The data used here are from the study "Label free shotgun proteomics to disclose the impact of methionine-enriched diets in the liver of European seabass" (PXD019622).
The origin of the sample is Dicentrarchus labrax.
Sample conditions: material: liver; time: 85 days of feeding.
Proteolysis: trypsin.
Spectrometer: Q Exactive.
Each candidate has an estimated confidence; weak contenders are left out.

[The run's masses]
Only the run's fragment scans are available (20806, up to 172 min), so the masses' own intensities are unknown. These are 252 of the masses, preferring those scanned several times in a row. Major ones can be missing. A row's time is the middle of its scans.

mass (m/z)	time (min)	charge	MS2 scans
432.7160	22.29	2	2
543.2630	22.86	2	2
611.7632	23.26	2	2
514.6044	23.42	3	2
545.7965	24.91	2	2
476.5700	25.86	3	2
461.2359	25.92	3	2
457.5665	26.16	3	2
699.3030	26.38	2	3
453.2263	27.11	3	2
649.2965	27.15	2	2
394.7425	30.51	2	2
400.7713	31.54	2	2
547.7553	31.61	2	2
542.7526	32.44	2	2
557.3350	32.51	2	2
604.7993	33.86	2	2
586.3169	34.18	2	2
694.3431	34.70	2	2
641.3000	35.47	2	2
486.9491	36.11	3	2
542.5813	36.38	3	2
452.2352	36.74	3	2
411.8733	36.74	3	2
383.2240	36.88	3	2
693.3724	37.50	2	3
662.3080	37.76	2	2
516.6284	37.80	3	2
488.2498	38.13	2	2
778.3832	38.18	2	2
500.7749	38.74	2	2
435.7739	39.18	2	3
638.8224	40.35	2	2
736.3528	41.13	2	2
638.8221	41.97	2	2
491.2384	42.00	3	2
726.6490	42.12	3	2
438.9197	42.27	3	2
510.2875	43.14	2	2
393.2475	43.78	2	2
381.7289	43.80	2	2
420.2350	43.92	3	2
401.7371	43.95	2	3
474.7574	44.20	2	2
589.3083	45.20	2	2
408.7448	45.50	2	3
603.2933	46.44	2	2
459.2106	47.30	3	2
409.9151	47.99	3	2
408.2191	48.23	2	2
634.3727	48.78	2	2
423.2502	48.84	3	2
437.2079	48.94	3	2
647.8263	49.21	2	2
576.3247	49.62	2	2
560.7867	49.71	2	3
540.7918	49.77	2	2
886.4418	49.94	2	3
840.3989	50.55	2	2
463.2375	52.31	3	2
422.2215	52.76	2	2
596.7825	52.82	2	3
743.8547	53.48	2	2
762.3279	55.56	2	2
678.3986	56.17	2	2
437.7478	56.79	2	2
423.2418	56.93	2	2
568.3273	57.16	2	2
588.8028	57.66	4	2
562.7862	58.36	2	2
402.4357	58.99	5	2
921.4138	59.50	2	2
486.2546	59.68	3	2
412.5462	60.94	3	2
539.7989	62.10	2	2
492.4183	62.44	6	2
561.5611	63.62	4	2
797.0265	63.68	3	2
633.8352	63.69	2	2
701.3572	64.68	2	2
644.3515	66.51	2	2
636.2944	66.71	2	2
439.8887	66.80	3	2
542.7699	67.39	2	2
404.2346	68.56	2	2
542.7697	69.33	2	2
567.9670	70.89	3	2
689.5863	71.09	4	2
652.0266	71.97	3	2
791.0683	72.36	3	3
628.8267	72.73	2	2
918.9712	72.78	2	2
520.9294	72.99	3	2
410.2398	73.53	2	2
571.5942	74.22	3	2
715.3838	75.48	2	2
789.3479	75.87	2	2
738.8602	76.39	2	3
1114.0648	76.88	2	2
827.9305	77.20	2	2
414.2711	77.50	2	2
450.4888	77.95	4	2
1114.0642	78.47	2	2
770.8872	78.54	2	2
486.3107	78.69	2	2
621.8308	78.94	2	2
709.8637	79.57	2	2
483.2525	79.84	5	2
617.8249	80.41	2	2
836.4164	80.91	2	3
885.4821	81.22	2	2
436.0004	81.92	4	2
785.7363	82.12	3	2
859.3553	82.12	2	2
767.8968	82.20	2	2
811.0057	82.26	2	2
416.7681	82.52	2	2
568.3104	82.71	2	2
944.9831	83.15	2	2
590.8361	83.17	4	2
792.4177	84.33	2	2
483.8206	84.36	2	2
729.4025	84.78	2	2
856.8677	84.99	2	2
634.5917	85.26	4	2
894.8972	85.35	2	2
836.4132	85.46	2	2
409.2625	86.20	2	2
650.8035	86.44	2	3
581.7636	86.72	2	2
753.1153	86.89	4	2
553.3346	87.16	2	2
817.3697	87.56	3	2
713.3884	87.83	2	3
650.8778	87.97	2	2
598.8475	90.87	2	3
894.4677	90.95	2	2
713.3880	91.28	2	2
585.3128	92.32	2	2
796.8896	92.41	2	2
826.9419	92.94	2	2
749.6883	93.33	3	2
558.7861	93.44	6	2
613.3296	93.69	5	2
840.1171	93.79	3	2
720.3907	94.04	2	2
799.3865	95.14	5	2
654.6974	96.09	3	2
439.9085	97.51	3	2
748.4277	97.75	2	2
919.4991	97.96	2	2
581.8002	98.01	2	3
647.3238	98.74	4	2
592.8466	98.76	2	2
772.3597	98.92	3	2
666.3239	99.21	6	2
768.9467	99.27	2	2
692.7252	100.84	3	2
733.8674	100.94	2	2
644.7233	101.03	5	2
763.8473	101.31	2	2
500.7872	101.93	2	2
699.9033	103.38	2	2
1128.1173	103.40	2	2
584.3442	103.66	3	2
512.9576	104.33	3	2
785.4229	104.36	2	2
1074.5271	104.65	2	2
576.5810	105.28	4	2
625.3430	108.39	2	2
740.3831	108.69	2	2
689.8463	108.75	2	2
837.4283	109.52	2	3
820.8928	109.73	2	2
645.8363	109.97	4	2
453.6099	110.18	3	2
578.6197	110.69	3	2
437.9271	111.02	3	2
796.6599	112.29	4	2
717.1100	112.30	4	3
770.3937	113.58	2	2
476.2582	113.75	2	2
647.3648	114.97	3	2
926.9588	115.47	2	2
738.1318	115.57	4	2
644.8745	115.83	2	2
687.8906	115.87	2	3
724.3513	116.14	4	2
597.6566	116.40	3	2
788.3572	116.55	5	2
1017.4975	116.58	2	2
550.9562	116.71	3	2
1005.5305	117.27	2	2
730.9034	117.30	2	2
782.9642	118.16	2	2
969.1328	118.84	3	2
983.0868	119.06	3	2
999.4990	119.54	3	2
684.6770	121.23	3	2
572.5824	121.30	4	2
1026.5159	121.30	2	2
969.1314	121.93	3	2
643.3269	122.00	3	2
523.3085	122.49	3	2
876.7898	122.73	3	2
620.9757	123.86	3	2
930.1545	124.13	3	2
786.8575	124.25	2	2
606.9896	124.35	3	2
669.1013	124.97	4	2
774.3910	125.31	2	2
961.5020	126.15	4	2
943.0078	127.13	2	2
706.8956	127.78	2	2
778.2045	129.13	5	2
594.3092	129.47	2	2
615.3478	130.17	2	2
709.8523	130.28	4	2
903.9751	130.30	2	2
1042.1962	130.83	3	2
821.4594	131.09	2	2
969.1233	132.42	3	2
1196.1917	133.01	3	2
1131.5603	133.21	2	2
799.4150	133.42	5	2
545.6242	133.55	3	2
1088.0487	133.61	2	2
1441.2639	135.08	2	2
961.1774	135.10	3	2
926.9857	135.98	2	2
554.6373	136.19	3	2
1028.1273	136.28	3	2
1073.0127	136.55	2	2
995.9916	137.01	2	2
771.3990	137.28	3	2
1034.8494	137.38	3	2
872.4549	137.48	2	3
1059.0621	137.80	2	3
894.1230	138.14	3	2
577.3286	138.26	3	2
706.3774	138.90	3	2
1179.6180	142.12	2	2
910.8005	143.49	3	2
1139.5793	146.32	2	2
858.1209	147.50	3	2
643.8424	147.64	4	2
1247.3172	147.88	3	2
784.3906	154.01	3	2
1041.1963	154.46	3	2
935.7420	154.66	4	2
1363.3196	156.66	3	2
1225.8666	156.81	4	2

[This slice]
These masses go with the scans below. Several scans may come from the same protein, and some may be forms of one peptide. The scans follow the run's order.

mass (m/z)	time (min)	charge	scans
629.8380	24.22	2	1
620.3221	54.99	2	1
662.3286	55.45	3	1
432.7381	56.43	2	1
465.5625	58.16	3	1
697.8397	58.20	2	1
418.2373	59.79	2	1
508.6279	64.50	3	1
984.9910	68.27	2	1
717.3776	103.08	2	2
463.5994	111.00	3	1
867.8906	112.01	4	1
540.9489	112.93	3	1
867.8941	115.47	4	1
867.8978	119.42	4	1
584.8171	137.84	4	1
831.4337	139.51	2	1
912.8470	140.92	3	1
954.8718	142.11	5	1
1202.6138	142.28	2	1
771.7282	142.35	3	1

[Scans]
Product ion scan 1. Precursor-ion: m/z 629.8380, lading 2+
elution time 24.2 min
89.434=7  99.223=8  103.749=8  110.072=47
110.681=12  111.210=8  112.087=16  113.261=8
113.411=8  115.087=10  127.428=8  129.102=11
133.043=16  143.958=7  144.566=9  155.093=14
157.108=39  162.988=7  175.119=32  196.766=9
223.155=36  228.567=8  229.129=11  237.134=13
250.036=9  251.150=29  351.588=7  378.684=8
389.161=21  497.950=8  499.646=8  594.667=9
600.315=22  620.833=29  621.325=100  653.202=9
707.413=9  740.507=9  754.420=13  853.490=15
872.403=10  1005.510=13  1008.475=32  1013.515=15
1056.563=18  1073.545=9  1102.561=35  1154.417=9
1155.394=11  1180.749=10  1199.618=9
Annotated peaks: y1 +R = 175.119; y10 = 1005.510; y11 +P = 1102.561; b8 = 754.420; b9 +V = 853.490; b10 +C[Carbamidomethyl] = 1013.515; y1-H2O = 157.108; y2-NH3 = 229.129; y3-NH3 = 389.161; b2-NH3 = 237.134; parent-H2O 2+ = 620.833; parent-NH3 2+ = 621.325; R-NH3 immonium = 112.087; C(cam) immonium = 133.043
Proposed peptide: RPAISTAGVC[Carbamidomethyl]AR [99%]
Protein: AB hydrolase-1 domain-containing protein (ephx2, A0A8C4DTQ7)

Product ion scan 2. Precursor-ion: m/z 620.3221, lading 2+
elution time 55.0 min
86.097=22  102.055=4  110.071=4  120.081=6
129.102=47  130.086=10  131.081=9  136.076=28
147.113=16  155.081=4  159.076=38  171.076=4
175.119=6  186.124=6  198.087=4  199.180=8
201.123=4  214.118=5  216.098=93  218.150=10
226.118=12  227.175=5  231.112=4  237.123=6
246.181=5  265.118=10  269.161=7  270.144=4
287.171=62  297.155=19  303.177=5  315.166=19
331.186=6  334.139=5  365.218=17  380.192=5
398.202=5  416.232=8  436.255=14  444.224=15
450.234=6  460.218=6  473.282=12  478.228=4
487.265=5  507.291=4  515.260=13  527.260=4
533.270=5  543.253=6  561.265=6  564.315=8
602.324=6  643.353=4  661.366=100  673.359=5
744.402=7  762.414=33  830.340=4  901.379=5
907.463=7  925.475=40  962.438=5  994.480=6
Annotated peaks: y1 +K = 147.113; y2 +A = 218.150; y3 +F = 365.218; y4 +A = 436.255; y5 +A = 507.291; y6 +G = 564.315; y7 +P = 661.366; y7 2+ = 331.186; y8 +T = 762.414; y9 +Y = 925.475; b2 +TG = 159.076; b3 +G = 216.098; b4 +V = 315.166; b5 +Y = 478.228; y1-H2O = 129.102; y1-NH3 = 130.086; y2-NH3 = 201.123; y8-H2O = 744.402; y9-H2O = 907.463; b3-H2O = 198.087; b4-H2O = 297.155; b5-H2O = 460.218; b6-H2O = 561.265; a2 = 131.081; a4 = 287.171; a5 = 450.234; int(PG) = 155.081; int(GGV) = 214.118; int(PGA) = 226.118; int(YT-CO) = 237.123; int(YT) = 265.118; int(PGAAF) = 444.224; int(PGAAFA) = 515.260; F immonium = 120.081; Y immonium = 136.076
Proposed peptide: TGGVYTPGAAFAK [99%]
Protein: Saccharopine dehydrogenase-like oxidoreductase (LOC127351551, A0A8C4GH44)

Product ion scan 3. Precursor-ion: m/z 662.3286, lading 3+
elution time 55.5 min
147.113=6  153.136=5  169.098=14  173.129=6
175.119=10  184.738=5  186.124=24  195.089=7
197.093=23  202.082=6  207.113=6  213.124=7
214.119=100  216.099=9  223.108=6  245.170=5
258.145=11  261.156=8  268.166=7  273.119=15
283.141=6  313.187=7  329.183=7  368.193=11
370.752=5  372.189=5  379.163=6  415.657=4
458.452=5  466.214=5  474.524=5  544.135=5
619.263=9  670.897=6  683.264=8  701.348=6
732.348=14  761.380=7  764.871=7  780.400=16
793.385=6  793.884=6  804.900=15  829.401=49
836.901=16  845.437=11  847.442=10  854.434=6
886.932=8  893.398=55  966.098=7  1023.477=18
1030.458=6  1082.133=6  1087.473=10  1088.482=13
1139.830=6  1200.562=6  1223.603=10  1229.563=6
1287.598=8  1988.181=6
Annotated peaks: y1 +R = 175.119; y6 = 683.264; y8 +PI = 893.398; y9 +H = 1030.458; y10 +G = 1087.473; y11 +L = 1200.562; y12 +S = 1287.598; y15 2+ +GAI = 764.871; y16 2+ +G = 793.385; y17 2+ +S = 836.901; b2 +VN = 214.119; b3 +V = 313.187; y6-CH4SO = 619.263; y7-CH4SO = 732.348; y8-CH4SO = 829.401; y10-CH4SO = 1023.477; y12-CH4SO = 1223.603; y16-CH4SO 2+ = 761.380; y17-CH4SO 2+ = 804.900; b2-NH3 = 197.093; a2 = 186.124; int(GH) = 195.089; int(SGG) = 202.082; int(SLG) = 258.145; int(PIG) = 268.166; int(SGGA) = 273.119; int(GAIS) = 329.183; y16 2+ isotope = 793.884
Proposed peptide: VNVSGGAISLGHPIGM[Oxidation]SGC[Carbamidomethyl]R [99%]
Protein: Acetyl-CoA acetyltransferase 2 (A0A8C4HHW6)

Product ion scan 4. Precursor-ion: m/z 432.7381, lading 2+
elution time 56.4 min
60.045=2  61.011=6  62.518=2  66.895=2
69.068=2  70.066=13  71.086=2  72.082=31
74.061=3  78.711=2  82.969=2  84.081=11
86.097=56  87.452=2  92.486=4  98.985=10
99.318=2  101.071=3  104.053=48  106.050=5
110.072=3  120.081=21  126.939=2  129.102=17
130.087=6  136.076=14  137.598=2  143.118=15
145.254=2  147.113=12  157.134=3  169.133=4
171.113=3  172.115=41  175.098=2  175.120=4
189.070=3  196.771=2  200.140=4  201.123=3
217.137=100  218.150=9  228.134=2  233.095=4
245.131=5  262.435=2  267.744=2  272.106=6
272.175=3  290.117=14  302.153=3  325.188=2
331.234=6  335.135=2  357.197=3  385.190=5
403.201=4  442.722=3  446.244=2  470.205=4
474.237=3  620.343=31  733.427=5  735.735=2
Annotated peaks: y1 +K = 147.113; y2 +A = 218.150; y3 +L = 331.234; y6 +GMT = 620.343; y7 +I = 733.427; b2 +MI = 245.131; b3 +G = 302.153; y1-H2O = 129.102; y1-NH3 = 130.087; y2-H2O = 200.140; y2-NH3 = 201.123; a2 = 217.137; int(IG-CO) = 143.118; int(IG) = 171.113; int(GM) = 189.070; int(MT) = 233.095; int(GMT-H2O) = 272.106; int(GMT) = 290.117; int(IGMT) = 403.201; T immonium = 74.061; K-NH3 immonium = 84.081; L/I immonium = 86.097; M immonium = 104.053
Proposed peptide: MIGMTLAK [98%]
Protein: Enoyl CoA hydratase domain containing 2 (echdc2, A0A8P4G9I0)

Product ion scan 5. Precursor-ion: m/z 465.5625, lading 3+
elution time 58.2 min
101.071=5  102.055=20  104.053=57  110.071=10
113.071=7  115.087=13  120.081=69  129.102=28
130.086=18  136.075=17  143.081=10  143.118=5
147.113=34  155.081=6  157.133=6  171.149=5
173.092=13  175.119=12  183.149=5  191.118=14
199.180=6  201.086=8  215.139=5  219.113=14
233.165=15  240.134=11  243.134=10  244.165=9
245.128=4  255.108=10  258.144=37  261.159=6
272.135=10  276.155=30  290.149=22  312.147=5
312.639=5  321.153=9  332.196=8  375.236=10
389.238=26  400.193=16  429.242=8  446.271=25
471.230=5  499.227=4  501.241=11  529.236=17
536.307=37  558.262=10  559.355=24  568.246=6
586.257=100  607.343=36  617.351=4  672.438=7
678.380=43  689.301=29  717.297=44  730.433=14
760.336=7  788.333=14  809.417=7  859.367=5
Annotated peaks: y1 +K = 147.113; y2 +E = 276.155; y3 +I = 389.238; y4 +F = 536.307; y5 +A = 607.343; y6 +A = 678.380; y7 +M = 809.417; b2 +DR = 272.135; b3 +Q = 400.193; b4 +E = 529.236; b5 +G = 586.257; b6 +M = 717.297; b7 +A = 788.333; b8 +A = 859.367; y1-H2O = 129.102; y1-NH3 = 130.086; y2-H2O = 258.144; b2-NH3 = 255.108; b5-H2O = 568.246; a4 = 501.241; a5 = 558.262; a6 = 689.301; a7 = 760.336; int(AA-CO) = 115.087; int(AA) = 143.081; int(AF-CO) = 191.118; int(IE-CO) = 215.139; int(AF) = 219.113; int(FI-CO) = 233.165; int(IE) = 243.134; int(FI) = 261.159; int(AAF) = 290.149; int(AFI) = 332.196; int(RQEG) = 471.230; Q immonium = 101.071; E immonium = 102.055; M immonium = 104.053; F immonium = 120.081
Proposed peptide: DRQEGMAAFIEK [99%]
Protein: Enoyl CoA hydratase domain containing 2 (echdc2, A0A8P4G9I0)

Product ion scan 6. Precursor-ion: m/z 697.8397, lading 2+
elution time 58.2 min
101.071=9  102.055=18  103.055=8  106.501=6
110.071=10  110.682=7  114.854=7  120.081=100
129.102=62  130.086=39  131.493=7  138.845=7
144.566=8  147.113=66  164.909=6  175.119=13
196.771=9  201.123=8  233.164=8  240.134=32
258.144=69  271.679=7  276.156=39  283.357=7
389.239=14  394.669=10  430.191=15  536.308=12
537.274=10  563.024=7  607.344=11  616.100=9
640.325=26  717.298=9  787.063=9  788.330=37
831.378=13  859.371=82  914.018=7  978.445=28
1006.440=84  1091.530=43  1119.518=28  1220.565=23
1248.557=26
The same neutral mass as scan 5, at another charge and at about the same time. Shared peaks include that scan's b6, b7, b8, y1, y2, y3, y4 and y5.
Annotated peaks: y1 +K = 147.113; y2 +E = 276.156; y3 +I = 389.239; y4 +F = 536.308; y5 +A = 607.344; y11 2+ = 640.325; b6 = 717.298; b7 +A = 788.330; b7 2+ = 394.669; b8 +A = 859.371; b8 2+ = 430.191; b9 +F = 1006.440; b10 +I = 1119.518; b11 +E = 1248.557; y1-H2O = 129.102; y1-NH3 = 130.086; y2-H2O = 258.144; a8 = 831.378; a9 = 978.445; a10 = 1091.530; a11 = 1220.565; Q immonium = 101.071; E immonium = 102.055; F immonium = 120.081
Proposed peptide: DRQEGMAAFIEK [99%]
Protein: Enoyl CoA hydratase domain containing 2 (echdc2, A0A8P4G9I0)

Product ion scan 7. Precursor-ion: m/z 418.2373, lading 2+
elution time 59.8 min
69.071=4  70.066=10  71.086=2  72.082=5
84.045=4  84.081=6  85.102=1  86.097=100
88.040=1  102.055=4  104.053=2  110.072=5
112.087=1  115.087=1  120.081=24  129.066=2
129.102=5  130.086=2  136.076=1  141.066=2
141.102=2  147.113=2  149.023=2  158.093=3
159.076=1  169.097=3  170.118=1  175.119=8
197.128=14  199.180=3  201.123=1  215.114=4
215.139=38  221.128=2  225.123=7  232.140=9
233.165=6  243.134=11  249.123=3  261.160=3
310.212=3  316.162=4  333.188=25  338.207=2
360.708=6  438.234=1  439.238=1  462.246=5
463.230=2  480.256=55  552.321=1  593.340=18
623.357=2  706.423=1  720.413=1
Annotated peaks: y1 +R = 175.119; y2 +G = 232.140; y3 +T = 333.188; y4 +F = 480.256; y5 +I = 593.340; y6 +L = 706.423; b2 +EL = 243.134; y1-NH3 = 158.093; y2-NH3 = 215.114; y3-NH3 = 316.162; y4-H2O = 462.246; y4-NH3 = 463.230; b2-H2O = 225.123; b3-H2O = 338.207; a1 = 102.055; a2 = 215.139; int(TG-H2O) = 141.066; int(TG) = 159.076; int(FT-CO) = 221.128; int(IF-CO) = 233.165; int(FT) = 249.123; int(IF) = 261.160; E-H2O immonium = 84.045; L/I immonium = 86.097; R-NH3 immonium = 112.087; F immonium = 120.081
Proposed peptide: ELIFTGR [99%]
Protein: Enoyl CoA hydratase domain containing 2 (echdc2, A0A8P4G9I0)

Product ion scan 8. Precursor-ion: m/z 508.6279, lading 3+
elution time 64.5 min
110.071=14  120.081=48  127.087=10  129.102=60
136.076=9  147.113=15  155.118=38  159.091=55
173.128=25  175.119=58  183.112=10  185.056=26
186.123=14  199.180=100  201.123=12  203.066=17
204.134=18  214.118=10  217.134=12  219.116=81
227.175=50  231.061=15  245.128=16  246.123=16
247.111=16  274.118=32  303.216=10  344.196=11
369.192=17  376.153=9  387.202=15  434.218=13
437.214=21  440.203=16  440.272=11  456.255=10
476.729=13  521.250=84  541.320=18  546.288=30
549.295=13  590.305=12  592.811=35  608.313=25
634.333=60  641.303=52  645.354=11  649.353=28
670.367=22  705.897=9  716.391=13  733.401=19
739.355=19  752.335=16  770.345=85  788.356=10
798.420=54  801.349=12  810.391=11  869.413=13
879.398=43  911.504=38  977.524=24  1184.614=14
Annotated peaks: y1 +K = 147.113; y2 +R = 303.216; y3 +H = 440.272; y4 +T = 541.320; y5 +E = 670.367; y6 +Q = 798.420; y7 +L = 911.504; y7 2+ = 456.255; y8 2+ +W = 549.295; y9 +S = 1184.614; y9 2+ = 592.811; y10 2+ +I = 649.353; y11 2+ +L = 705.897; b2 +IL = 227.175; y1-H2O = 129.102; a2 = 199.180; int(ISW-H2O) = 369.192; int(ISW) = 387.202; H immonium = 110.071; W immonium = 159.091
Proposed peptide: ILISWLQETHRK [99%]
Protein: AB hydrolase-1 domain-containing protein (ephx2, A0A8C4DTQ7)
Likely interfering peptide: DDQGKPFVLSC[Carbamidomethyl]VR [z=3] - y1 = 175.119; b2 = 231.061; y3 = 434.218; y4 = 521.250; y5 = 634.333; y6 = 733.401; b7 = 788.356; y8 = 977.524

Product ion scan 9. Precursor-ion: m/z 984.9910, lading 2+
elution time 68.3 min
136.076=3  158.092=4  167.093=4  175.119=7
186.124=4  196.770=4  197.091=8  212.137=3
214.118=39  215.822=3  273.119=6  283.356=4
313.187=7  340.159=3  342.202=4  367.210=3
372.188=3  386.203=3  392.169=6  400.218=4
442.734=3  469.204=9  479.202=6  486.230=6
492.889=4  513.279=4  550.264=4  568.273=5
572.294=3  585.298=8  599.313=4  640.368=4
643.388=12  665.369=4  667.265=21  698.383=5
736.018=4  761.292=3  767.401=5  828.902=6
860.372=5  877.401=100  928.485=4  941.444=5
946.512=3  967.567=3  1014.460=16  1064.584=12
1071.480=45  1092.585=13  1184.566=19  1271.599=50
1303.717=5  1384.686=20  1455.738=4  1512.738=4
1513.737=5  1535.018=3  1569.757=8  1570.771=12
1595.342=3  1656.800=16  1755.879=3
Compared with scan 3, the neutral mass is about 16.00 Da lighter. Recurring here: scan 3's b2, b3 and y1. Shifted by that mass: scan 3's y6 to 667.265, y8 to 877.401, y9 to 1014.460, y10 to 1071.480, y11 to 1184.566.
Annotated peaks: y1 +R = 175.119; y3 +GC[Carbamidomethyl] = 392.169; y4 +S = 479.202; y6 +GM = 667.265; y8 +PI = 877.401; y9 +H = 1014.460; y10 +G = 1071.480; y11 +L = 1184.566; y12 +S = 1271.599; y13 +I = 1384.686; y15 +GA = 1512.738; y16 +G = 1569.757; y17 +S = 1656.800; y17 2+ = 828.902; y18 +V = 1755.879; b2 +VN = 214.118; b3 +V = 313.187; b4 +S = 400.218; b7 +GGA = 585.298; b8 +I = 698.383; b12 = 1092.585; y1-NH3 = 158.092; y8-NH3 = 860.372; b2-NH3 = 197.091; b7-NH3 = 568.273; b9-H2O = 767.401; a2 = 186.124; a12 = 1064.584; int(SGGA) = 273.119; y15 isotope = 1513.737; y16 isotope = 1570.771
Proposed peptide: VNVSGGAISLGHPIGMSGC[Carbamidomethyl]R [99%]
Protein: Acetyl-CoA acetyltransferase 2 (A0A8C4HHW6)

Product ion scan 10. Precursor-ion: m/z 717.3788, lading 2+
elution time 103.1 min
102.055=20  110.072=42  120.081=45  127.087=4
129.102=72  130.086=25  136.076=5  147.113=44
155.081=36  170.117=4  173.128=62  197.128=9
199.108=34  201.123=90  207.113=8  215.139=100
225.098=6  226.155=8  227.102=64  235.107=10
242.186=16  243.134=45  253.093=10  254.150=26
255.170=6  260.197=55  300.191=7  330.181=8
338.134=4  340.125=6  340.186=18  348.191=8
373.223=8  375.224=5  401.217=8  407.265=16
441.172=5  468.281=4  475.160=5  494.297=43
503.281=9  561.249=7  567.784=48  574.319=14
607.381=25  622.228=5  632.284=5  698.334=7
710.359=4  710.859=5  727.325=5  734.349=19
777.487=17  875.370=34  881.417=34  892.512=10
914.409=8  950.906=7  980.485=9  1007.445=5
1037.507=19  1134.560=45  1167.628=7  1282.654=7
Annotated peaks: y1 +K = 147.113; y2 +L = 260.197; y3 +D = 375.224; y5 +GA = 503.281; y6 +A = 574.319; y7 +C[Carbamidomethyl] = 734.349; y8 +F = 881.417; y9 +V = 980.485; y10 +G = 1037.507; y11 +P = 1134.560; y11 2+ = 567.784; b2 +SL = 201.123; b3 +V = 300.191; y1-H2O = 129.102; y1-NH3 = 130.086; y2-H2O = 242.186; a2 = 173.128; int(VPG) = 254.150; int(PGVF) = 401.217; int(PGVFC[Carbamidomethyl]) = 561.249; int(PGVFC[Carbamidomethyl]A) = 632.284; F immonium = 120.081
Proposed peptide: SLVPGVFC[Carbamidomethyl]AGADLK [99%]
Protein: Enoyl CoA hydratase domain containing 2 (echdc2, A0A8P4G9I0)

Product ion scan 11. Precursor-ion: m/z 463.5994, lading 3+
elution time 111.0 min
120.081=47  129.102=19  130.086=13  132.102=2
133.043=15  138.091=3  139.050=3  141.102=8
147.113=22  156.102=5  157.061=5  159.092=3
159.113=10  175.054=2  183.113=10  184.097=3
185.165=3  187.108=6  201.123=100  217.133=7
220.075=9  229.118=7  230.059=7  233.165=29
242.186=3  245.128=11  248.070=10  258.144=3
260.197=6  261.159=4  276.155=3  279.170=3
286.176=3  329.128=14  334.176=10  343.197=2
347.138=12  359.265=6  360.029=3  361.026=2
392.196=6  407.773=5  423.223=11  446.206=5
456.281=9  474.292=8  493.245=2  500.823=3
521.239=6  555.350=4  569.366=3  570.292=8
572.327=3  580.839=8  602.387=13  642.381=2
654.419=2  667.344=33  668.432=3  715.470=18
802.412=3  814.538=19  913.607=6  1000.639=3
Annotated peaks: y1 +K = 147.113; y2 +L = 260.197; y3 +V = 359.265; y4 +D = 474.292; y5 +K = 602.387; y6 +I = 715.470; y7 +V = 814.538; y7 2+ = 407.773; y8 +V = 913.607; y9 +S = 1000.639; y9 2+ = 500.823; y10 2+ +C[Carbamidomethyl] = 580.839; b2 +DL = 229.118; y1-H2O = 129.102; y1-NH3 = 130.086; y2-H2O = 242.186; y4-H2O = 456.281; y10-NH3 2+ = 572.327; a2 = 201.123; int(SV-CO) = 159.113; int(SV) = 187.108; int(C[Carbamidomethyl]S-CO) = 220.075; int(C[Carbamidomethyl]S-H2O) = 230.059; int(C[Carbamidomethyl]S) = 248.070; int(SVV) = 286.176; int(C[Carbamidomethyl]SV-H2O) = 329.128; int(KDV) = 343.197; int(C[Carbamidomethyl]SV) = 347.138; int(C[Carbamidomethyl]SVV) = 446.206; C(cam) immonium = 133.043
Proposed peptide: DLC[Carbamidomethyl]SVVIKDVLK [99%]
Protein: Acetyl-CoA acetyltransferase 2 (A0A8C4HHW6)

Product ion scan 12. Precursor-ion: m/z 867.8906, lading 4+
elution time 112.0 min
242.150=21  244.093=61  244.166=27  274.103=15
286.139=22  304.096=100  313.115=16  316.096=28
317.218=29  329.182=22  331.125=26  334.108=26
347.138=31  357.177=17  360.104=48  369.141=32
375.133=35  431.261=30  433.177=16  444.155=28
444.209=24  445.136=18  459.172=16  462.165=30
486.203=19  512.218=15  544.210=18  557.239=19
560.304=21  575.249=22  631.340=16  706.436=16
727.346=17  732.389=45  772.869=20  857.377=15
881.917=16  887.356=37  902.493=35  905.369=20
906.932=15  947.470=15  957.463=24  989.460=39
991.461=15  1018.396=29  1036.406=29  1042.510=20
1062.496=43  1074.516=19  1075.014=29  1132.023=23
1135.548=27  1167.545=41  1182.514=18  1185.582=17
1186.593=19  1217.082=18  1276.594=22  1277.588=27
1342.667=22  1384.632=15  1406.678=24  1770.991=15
Annotated peaks: y3 +VAK = 317.218; y4 +N = 431.261; y5 +E = 560.304; y6 +A = 631.340; y7 +T = 732.389; y9 +GI = 902.493; y11 +HM[Oxidation] = 1186.593; y13 +GY = 1406.678; y18 2+ = 989.460; y20 2+ +GL = 1074.516; y21 2+ +D = 1132.023; y22 2+ +A = 1167.545; y23 2+ +V = 1217.082; b3 +MGD = 304.096; b4 +A = 375.133; b5 +S = 462.165; b6 +L = 575.249; b9 +QDS = 905.369; b10 +M = 1036.406; y13-CH4SO = 1342.667; y18-CH4SO 2+ = 957.463; y20-CH4SO 2+ = 1042.510; y22-CH4SO 2+ = 1135.548; b5-H2O = 444.155; b6-H2O = 557.239; b9-H2O = 887.356; b10-H2O = 1018.396; a4 = 347.138; int(LQ) = 242.150; int(QD) = 244.093; int(DAS) = 274.103; int(VAD) = 286.139; int(QDS-H2O) = 313.115; int(DSM-H2O) = 316.096; int(SLQ) = 329.182; int(QDS) = 331.125; int(DSM) = 334.108; int(LQD) = 357.177; int(DSMV) = 433.177; int(SLQD) = 444.209; y20 2+ isotope = 1075.014
Proposed peptide: MGDASLQDSMVADGLTDAFHGYHM[Oxidation]GITAENVAK [99%]
Protein: Acetyl-CoA acetyltransferase 2 (A0A8C4HHW6)

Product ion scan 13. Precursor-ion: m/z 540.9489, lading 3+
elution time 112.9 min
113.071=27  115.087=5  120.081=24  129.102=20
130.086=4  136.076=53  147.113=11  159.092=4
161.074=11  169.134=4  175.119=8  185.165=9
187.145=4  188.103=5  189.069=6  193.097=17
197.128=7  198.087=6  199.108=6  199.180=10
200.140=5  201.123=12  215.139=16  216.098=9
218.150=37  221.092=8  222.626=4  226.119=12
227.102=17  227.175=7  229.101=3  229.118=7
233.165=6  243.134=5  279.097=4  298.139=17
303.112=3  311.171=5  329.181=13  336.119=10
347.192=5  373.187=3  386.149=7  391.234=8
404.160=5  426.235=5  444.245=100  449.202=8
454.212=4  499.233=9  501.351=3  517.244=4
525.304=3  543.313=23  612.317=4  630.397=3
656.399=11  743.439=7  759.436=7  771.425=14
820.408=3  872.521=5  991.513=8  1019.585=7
Annotated peaks: y1 +K = 147.113; y2 +A = 218.150; y3 +E = 347.192; y4 +P = 444.245; y4 2+ = 222.626; y5 +V = 543.313; y6 +L = 656.399; y7 +D = 771.425; y9 +GY = 991.513; b2 +GM = 189.069; b3 +N = 303.112; b4 +T = 404.160; b5 +L = 517.244; y1-H2O = 129.102; y1-NH3 = 130.086; y2-H2O = 200.140; y2-NH3 = 201.123; y3-H2O = 329.181; y4-H2O = 426.235; y5-H2O = 525.304; b4-H2O = 386.149; b5-H2O = 499.233; b6-H2O = 612.317; a2 = 161.074; int(VP-CO) = 169.134; int(TL-CO) = 187.145; int(NT-CO) = 188.103; int(GY-CO) = 193.097; int(VP) = 197.128; int(NT-H2O) = 198.087; int(PE-CO) = 199.108; int(LI-CO) = 199.180; int(TL) = 215.139; int(NT) = 216.098; int(GY) = 221.092; int(PE) = 227.102; int(LI) = 227.175; int(DL) = 229.118; int(YD) = 279.097; int(PEA) = 298.139; int(GYD) = 336.119; int(IGYD) = 449.202; Y immonium = 136.076
Proposed peptide: GMNTLIGYDLVPEAK [99%]
Protein: Cytochrome c oxidase subunit 5A, mitochondrial (LOC127352107, A0A8C4NX19)
Likely interfering peptide: EIMPQFLEEVVKR [z=3] - y1 = 175.119; b2 = 243.134; y4 = 501.351; y5 = 630.397; y6 = 759.436; y7 = 872.521; y8 = 1019.585

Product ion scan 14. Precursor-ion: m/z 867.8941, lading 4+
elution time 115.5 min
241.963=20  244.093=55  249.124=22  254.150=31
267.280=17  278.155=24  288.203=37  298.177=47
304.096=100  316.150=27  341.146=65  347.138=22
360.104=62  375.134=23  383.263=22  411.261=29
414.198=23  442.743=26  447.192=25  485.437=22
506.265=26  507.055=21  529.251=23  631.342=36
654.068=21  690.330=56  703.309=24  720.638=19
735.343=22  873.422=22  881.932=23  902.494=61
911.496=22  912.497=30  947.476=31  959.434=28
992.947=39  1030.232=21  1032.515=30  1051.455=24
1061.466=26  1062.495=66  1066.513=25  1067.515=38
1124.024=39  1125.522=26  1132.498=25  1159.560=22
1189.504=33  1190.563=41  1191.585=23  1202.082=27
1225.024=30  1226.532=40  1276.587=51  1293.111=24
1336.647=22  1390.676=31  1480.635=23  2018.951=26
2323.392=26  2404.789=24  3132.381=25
The same precursor as scan 12, but 3 min later. A modification may sit on another residue here, which would move the fragments between the two sites. The peaks in common include that scan's b3, b4, y6 and y9.
Annotated peaks: y6 = 631.342; y9 +GIT = 902.494; y13 = 1390.676; y16 2+ +AFH = 873.422; y20 2+ = 1066.513; y21 2+ +D = 1124.024; y22 2+ +A = 1159.560; b3 +MGD = 304.096; b4 +A = 375.134; b7 +SLQ = 703.309; b30 3+ = 1051.455; y9-H2O 2+ = 442.743; a4 = 347.138; int(GDA) = 244.093; int(AENV) = 414.198
Proposed peptide: MGDASLQDSM[Oxidation]VADGLTDAFHGYHMGITAENVAK [90%]
Protein: Acetyl-CoA acetyltransferase 2 (A0A8C4HHW6)

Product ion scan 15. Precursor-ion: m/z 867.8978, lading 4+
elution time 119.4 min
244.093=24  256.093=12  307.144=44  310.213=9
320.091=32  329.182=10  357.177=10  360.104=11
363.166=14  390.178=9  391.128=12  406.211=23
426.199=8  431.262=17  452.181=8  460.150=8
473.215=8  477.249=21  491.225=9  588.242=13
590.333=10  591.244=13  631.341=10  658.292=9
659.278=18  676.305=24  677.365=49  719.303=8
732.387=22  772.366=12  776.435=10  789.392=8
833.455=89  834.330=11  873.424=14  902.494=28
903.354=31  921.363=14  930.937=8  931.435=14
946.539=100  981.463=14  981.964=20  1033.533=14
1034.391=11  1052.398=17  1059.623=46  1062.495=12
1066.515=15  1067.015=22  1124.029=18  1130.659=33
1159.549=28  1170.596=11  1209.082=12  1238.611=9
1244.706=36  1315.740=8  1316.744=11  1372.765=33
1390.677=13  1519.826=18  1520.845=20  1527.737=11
The same precursor as scan 14, but 4 min later. A modification may sit on another residue here, which would move the fragments between the two sites. Shared peaks include scan 14's y6, y9, y13, y16 2+, y20 2+, y21 2+ and y22 2+.
Annotated peaks: y4 = 431.262; y6 +AE = 631.341; y7 +T = 732.387; y9 +GI = 902.494; y10 +M = 1033.533; y11 +H = 1170.596; y13 +GY = 1390.677; y14 +H = 1527.737; y16 2+ +AF = 873.424; y17 2+ +D = 930.937; y18 2+ +T = 981.463; y20 2+ +GL = 1066.515; y21 2+ +D = 1124.029; y22 2+ +A = 1159.549; y23 2+ +V = 1209.082; b3 +M[Oxidation]GD = 320.091; b4 +A = 391.128; b6 +SL = 591.244; b7 +Q = 719.303; b8 +D = 834.330; b9 +S = 921.363; b10 +M = 1052.398; b3-CH4SO = 256.093; b5-H2O = 460.150; b9-H2O = 903.354; b10-H2O = 1034.391; int(GDA) = 244.093; int(SLQ) = 329.182; int(LQD) = 357.177; y17 2+ isotope = 931.435; y18 2+ isotope = 981.964; y20 2+ isotope = 1067.015
Proposed peptide: M[Oxidation]GDASLQDSMVADGLTDAFHGYHMGITAENVAK [90%]
Protein: Acetyl-CoA acetyltransferase 2 (A0A8C4HHW6)
Likely interfering peptide: SQFGANAILGVSLAVC[Carbamidomethyl]K [z=2] - y2 = 307.144; b3 = 363.166; y3 = 406.211; y4 = 477.249; b5 = 491.225; y5 = 590.333; b7 = 676.305; y6 = 677.365; y7 = 776.435; b8 = 789.392; y8 = 833.455; y9 = 946.539; y10 = 1059.623; y11 = 1130.659; y12 = 1244.706; y13 = 1315.740; y14 = 1372.765; y15 = 1519.826

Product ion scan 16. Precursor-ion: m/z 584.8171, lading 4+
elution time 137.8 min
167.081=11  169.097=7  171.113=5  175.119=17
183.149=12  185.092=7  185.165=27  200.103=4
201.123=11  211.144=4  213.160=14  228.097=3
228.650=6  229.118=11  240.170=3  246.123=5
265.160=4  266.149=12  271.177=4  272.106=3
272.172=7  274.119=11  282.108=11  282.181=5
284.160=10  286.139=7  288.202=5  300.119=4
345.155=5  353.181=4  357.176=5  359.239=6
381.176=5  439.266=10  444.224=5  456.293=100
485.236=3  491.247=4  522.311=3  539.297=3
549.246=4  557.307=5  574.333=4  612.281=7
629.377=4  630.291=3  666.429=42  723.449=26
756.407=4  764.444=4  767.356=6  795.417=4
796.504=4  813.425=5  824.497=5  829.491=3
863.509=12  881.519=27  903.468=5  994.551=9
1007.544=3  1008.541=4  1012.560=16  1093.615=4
Annotated peaks: y1 +R = 175.119; y2 +I = 288.202; y3 +A = 359.239; y4 +P = 456.293; y4 2+ = 228.650; y6 +PI = 666.429; y7 +G = 723.449; y8 +T = 824.497; y9 +G = 881.519; y10 +M = 1012.560; b2 +IV = 213.160; b5 +SWA = 557.307; b7 +QA = 756.407; b8 +G = 813.425; y2-NH3 = 271.177; y4-NH3 = 439.266; y9-H2O = 863.509; y10-H2O = 994.551; y11-H2O = 1093.615; b3-H2O = 282.181; b5-H2O = 539.297; b8-H2O = 795.417; a2 = 185.165; int(PS-H2O) = 167.081; int(PA) = 169.097; int(GL) = 171.113; int(PI-CO) = 183.149; int(PS) = 185.092; int(AQ) = 200.103; int(LD-CO) = 201.123; int(PI) = 211.144; int(LD) = 229.118; int(SW-CO) = 246.123; int(PSV-H2O) = 266.149; int(SW) = 274.119; int(DPS-H2O) = 282.108; int(PSV) = 284.160; int(GLD) = 286.139; int(DPS) = 300.119; int(SWA) = 345.155; int(AGLD) = 357.176; int(VSWA) = 444.224
Proposed peptide: IVSWAQAGLDPSVMGTGPIPAIR [99%]
Protein: Acetyl-CoA acetyltransferase 2 (A0A8C4HHW6)

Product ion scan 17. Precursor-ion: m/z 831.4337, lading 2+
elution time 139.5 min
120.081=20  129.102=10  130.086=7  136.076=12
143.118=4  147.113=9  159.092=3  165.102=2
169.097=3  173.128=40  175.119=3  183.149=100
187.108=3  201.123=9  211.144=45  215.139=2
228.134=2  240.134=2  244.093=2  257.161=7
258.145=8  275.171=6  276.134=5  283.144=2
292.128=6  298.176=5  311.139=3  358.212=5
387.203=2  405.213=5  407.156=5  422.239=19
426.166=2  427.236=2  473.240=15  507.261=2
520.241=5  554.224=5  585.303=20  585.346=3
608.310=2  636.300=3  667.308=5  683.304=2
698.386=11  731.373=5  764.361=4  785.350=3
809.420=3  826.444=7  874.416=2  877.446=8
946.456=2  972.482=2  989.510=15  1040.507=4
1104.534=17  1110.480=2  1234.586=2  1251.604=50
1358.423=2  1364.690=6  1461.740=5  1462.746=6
Annotated peaks: y1 +K = 147.113; y2 +Q = 275.171; y3 +F = 422.239; y4 +Y = 585.303; y5 +L = 698.386; y6 +Q = 826.444; y7 +Y = 989.510; y8 +D = 1104.534; y9 +F = 1251.604; y10 +I = 1364.690; y11 +P = 1461.740; y11 2+ = 731.373; b2 +SI = 201.123; b3 +P = 298.176; y1-H2O = 129.102; y1-NH3 = 130.086; y2-H2O = 257.161; y2-NH3 = 258.145; y3-NH3 = 405.213; y6-NH3 = 809.420; y7-NH3 = 972.482; y9-NH3 = 1234.586; a2 = 173.128; int(IP-CO) = 183.149; int(IP) = 211.144; int(FQ) = 276.134; int(YF-CO) = 283.144; int(YQ) = 292.128; int(YF) = 311.139; int(PIF) = 358.212; int(DYQ) = 407.156; int(FDY) = 426.166; int(PIFD) = 473.240; int(DYQL) = 520.241; int(FDYQ) = 554.224; int(PIFDY) = 636.300; int(PIFDYQ) = 764.361; F immonium = 120.081; Y immonium = 136.076; y11 isotope = 1462.746
Proposed peptide: SIPIFDYQLYFQK [99%]
Protein: AB hydrolase-1 domain-containing protein (ephx2, A0A8C4DTQ7)

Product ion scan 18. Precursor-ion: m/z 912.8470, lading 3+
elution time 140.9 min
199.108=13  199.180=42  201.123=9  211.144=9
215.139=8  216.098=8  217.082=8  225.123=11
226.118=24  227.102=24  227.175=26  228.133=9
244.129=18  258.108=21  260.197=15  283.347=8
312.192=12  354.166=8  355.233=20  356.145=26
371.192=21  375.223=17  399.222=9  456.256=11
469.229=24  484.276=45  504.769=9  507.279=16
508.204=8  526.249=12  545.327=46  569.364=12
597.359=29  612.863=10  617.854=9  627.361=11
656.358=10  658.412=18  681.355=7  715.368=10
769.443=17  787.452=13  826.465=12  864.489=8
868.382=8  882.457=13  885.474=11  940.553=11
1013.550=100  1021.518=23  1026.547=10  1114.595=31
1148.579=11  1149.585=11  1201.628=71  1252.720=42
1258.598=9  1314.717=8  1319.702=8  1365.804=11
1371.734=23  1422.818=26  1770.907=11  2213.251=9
Annotated peaks: y2 +KL = 260.197; y3 +D = 375.223; y5 +GI = 545.327; y6 +L = 658.412; y7 +E = 787.452; y9 +PE = 1013.550; y9 2+ = 507.279; y10 +T = 1114.595; y11 +S = 1201.628; y12 +I = 1314.717; y13 +G = 1371.734; b2 +LI = 227.175; b3 +Q = 355.233; b4 +E = 484.276; b5 +L = 597.359; b11 = 1252.720; b12 +L = 1365.804; b13 +G = 1422.818; y7-H2O = 769.443; b11-H2O 2+ = 617.854; a2 = 199.180; a5 = 569.364; int(PT) = 199.108; int(LS) = 201.123; int(TL) = 215.139; int(SE) = 217.082; int(PE) = 227.102; int(DK) = 244.129; int(QE) = 258.108; int(PTL) = 312.192; int(PEE) = 356.145; int(IQE) = 371.192; int(PTLS) = 399.222; int(PEEL) = 469.229; int(PEELG) = 526.249
Proposed peptide: LIQELKPTLSELGISTPEELGIDKL [99%]
Protein: Cytochrome c oxidase subunit 5A, mitochondrial (LOC127352107, A0A8C4NX19)

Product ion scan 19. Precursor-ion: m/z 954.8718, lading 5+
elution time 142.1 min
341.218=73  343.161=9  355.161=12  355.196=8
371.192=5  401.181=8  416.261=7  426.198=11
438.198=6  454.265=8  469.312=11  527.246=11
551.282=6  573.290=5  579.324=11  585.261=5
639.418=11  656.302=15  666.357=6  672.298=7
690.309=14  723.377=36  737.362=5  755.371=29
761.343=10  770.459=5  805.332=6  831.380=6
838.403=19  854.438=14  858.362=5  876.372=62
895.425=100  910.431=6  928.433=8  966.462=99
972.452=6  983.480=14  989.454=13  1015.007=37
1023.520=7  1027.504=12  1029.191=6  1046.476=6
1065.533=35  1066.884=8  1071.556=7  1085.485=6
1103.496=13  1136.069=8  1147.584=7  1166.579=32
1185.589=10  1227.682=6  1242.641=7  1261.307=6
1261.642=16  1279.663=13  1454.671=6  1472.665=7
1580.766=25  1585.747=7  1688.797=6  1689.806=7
Annotated peaks: -
Proposed peptide: not identified

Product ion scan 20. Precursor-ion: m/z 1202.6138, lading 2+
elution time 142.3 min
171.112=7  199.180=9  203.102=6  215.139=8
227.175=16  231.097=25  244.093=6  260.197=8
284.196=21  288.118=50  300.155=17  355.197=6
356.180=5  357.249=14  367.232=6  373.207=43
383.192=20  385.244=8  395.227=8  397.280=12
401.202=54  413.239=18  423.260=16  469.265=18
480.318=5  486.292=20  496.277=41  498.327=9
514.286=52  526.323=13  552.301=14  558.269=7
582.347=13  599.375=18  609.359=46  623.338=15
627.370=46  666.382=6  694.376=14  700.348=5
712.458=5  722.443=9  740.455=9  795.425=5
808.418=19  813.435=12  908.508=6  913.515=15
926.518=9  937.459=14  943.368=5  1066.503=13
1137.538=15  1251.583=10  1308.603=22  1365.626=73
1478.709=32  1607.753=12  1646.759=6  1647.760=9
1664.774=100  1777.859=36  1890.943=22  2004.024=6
Annotated peaks: y2 +LK = 260.197; y3 +Y = 423.260; y4 +E = 552.301; y5 +A = 623.338; y6 +A = 694.376; y7 +N = 808.418; y8 +E = 937.459; y9 +E = 1066.503; y10 +A = 1137.538; y11 +N = 1251.583; y12 +G = 1308.603; y13 +G = 1365.626; y14 +I = 1478.709; y15 +E = 1607.753; y16 +G = 1664.774; y17 +I = 1777.859; y18 +L = 1890.943; y19 +I = 2004.024; b2 +TE = 231.097; b3 +G = 288.118; b4 +I = 401.202; b5 +I = 514.286; b6 +L = 627.370; b7 +I = 740.455; b9 +GE = 926.518; y16-H2O = 1646.759; y16-NH3 = 1647.760; b4-H2O = 383.192; b5-H2O = 496.277; b6-H2O = 609.359; b7-H2O = 722.443; b9-H2O = 908.508; a2 = 203.102; a4 = 373.207; a5 = 486.292; a6 = 599.375; a7 = 712.458; int(GI) = 171.112; int(II-CO) = 199.180; int(II) = 227.175; int(EN) = 244.093; int(GII) = 284.196; int(EGI) = 300.155; int(GIIL) = 397.280; int(EGII) = 413.239
Proposed peptide: TEGIILIGEIGGNAEENAAEYLK [99%]
Protein: Succinate--CoA ligase [ADP/GDP-forming] subunit alpha, mitochondrial (SUCLG1, A0A8C4J0E8)

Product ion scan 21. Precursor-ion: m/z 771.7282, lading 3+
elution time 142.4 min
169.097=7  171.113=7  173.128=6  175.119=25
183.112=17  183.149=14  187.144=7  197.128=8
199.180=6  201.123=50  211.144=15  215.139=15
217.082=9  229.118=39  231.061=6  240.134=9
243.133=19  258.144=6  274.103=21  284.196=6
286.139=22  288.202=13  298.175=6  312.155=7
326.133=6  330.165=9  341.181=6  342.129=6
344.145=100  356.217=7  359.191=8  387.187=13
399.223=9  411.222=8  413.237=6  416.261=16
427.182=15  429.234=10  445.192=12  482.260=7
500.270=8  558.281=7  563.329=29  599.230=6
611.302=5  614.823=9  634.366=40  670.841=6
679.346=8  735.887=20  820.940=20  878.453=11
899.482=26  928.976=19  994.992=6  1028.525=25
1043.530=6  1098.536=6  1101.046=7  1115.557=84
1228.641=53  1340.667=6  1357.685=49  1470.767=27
Annotated peaks: y1 +R = 175.119; y2 +L = 288.202; y3 +Q = 416.261; y4 +F = 563.329; y5 +A = 634.366; y7 +QH = 899.482; y8 +E = 1028.525; y9 +S = 1115.557; y10 +L = 1228.641; y10 2+ = 614.823; y11 +E = 1357.685; y11 2+ = 679.346; y12 +L = 1470.767; y12 2+ = 735.887; y14 2+ +GL = 820.940; y15 2+ +N[Deamidated] = 878.453; y16 2+ +T = 928.976; b2 +ID = 229.118; b3 +D = 344.145; b5 +LT = 558.281; y9-NH3 = 1098.536; y11-NH3 = 1340.667; b3-H2O = 326.133; a2 = 201.123; int(GL) = 171.113; int(LT-CO) = 187.144; int(LT-H2O) = 197.128; int(LT) = 215.139; int(TN[Deamidated]) = 217.082; int(DD) = 231.061; int(LE) = 243.133; int(TN[Deamidated]G) = 274.103; int(GLL) = 284.196; int(N[Deamidated]GL) = 286.139; int(DLT-H2O) = 312.155; int(DLT) = 330.165; int(LLE) = 356.217; int(LTN[Deamidated]G) = 387.187; int(N[Deamidated]GLL) = 399.223; int(GLLE) = 413.237; int(DDLT) = 445.192
Proposed peptide: IDDLTN[Deamidated]GLLELSEQHAFQLR [98%]
Protein: LA-Hbalpha1 (A0A1L6UZZ9)

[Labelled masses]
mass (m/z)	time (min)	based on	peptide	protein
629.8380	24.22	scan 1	RPAISTAGVC[Carbamidomethyl]AR	ephx2
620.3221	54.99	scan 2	TGGVYTPGAAFAK	Saccharopine dehydrogenase-like oxidoreductase (A0A8C4GH44)
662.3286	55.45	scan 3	VNVSGGAISLGHPIGM[Oxidation]SGC[Carbamidomethyl]R	Acetyl-CoA acetyltransferase 2 (A0A8C4HHW6)
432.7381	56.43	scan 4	MIGMTLAK	echdc2
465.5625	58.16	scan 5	DRQEGMAAFIEK	echdc2
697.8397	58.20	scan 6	DRQEGMAAFIEK	echdc2
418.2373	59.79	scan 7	ELIFTGR	echdc2
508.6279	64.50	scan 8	ILISWLQETHRK	ephx2
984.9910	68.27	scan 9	VNVSGGAISLGHPIGMSGC[Carbamidomethyl]R	Acetyl-CoA acetyltransferase 2 (A0A8C4HHW6)
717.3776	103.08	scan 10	SLVPGVFC[Carbamidomethyl]AGADLK	echdc2
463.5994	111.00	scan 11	DLC[Carbamidomethyl]SVVIKDVLK	Acetyl-CoA acetyltransferase 2 (A0A8C4HHW6)
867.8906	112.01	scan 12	MGDASLQDSMVADGLTDAFHGYHM[Oxidation]GITAENVAK	Acetyl-CoA acetyltransferase 2 (A0A8C4HHW6)
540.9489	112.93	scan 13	GMNTLIGYDLVPEAK	Cytochrome c oxidase subunit 5A, mitochondrial (A0A8C4NX19)
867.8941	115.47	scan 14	MGDASLQDSM[Oxidation]VADGLTDAFHGYHMGITAENVAK	Acetyl-CoA acetyltransferase 2 (A0A8C4HHW6)
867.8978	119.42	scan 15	M[Oxidation]GDASLQDSMVADGLTDAFHGYHMGITAENVAK	Acetyl-CoA acetyltransferase 2 (A0A8C4HHW6)
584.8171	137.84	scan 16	IVSWAQAGLDPSVMGTGPIPAIR	Acetyl-CoA acetyltransferase 2 (A0A8C4HHW6)
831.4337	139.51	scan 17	SIPIFDYQLYFQK	ephx2
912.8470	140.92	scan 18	LIQELKPTLSELGISTPEELGIDKL	Cytochrome c oxidase subunit 5A, mitochondrial (A0A8C4NX19)
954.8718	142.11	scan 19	unknown	-
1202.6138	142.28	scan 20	TEGIILIGEIGGNAEENAAEYLK	SUCLG1
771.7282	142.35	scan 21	IDDLTN[Deamidated]GLLELSEQHAFQLR	LA-Hbalpha1 (A0A1L6UZZ9)

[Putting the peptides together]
- Scans 1, 8 and 17: 3 peptides of AB hydrolase-1 domain-containing protein (ephx2, A0A8C4DTQ7). These scans cover residues 376-388, 417-428 and 540-551 of its 561 residues.
- Scans 3, 9, 11, 12, 14, 15 and 16: 4 peptides of Acetyl-CoA acetyltransferase 2 (A0A8C4HHW6). These scans cover residues 32-43, 137-169, 280-302 and 342-361 of its 397 residues.
- Scans 4, 5, 6, 7 and 10: 4 peptides of Enoyl CoA hydratase domain containing 2 (echdc2, A0A8P4G9I0). These scans cover residues 124-137, 220-234 and 313-324 of its 332 residues.
- Scans 13 and 18: 2 peptides of Cytochrome c oxidase subunit 5A, mitochondrial (LOC127352107, A0A8C4NX19). These scans cover residues 76-90 and 129-153 of its 153 residues.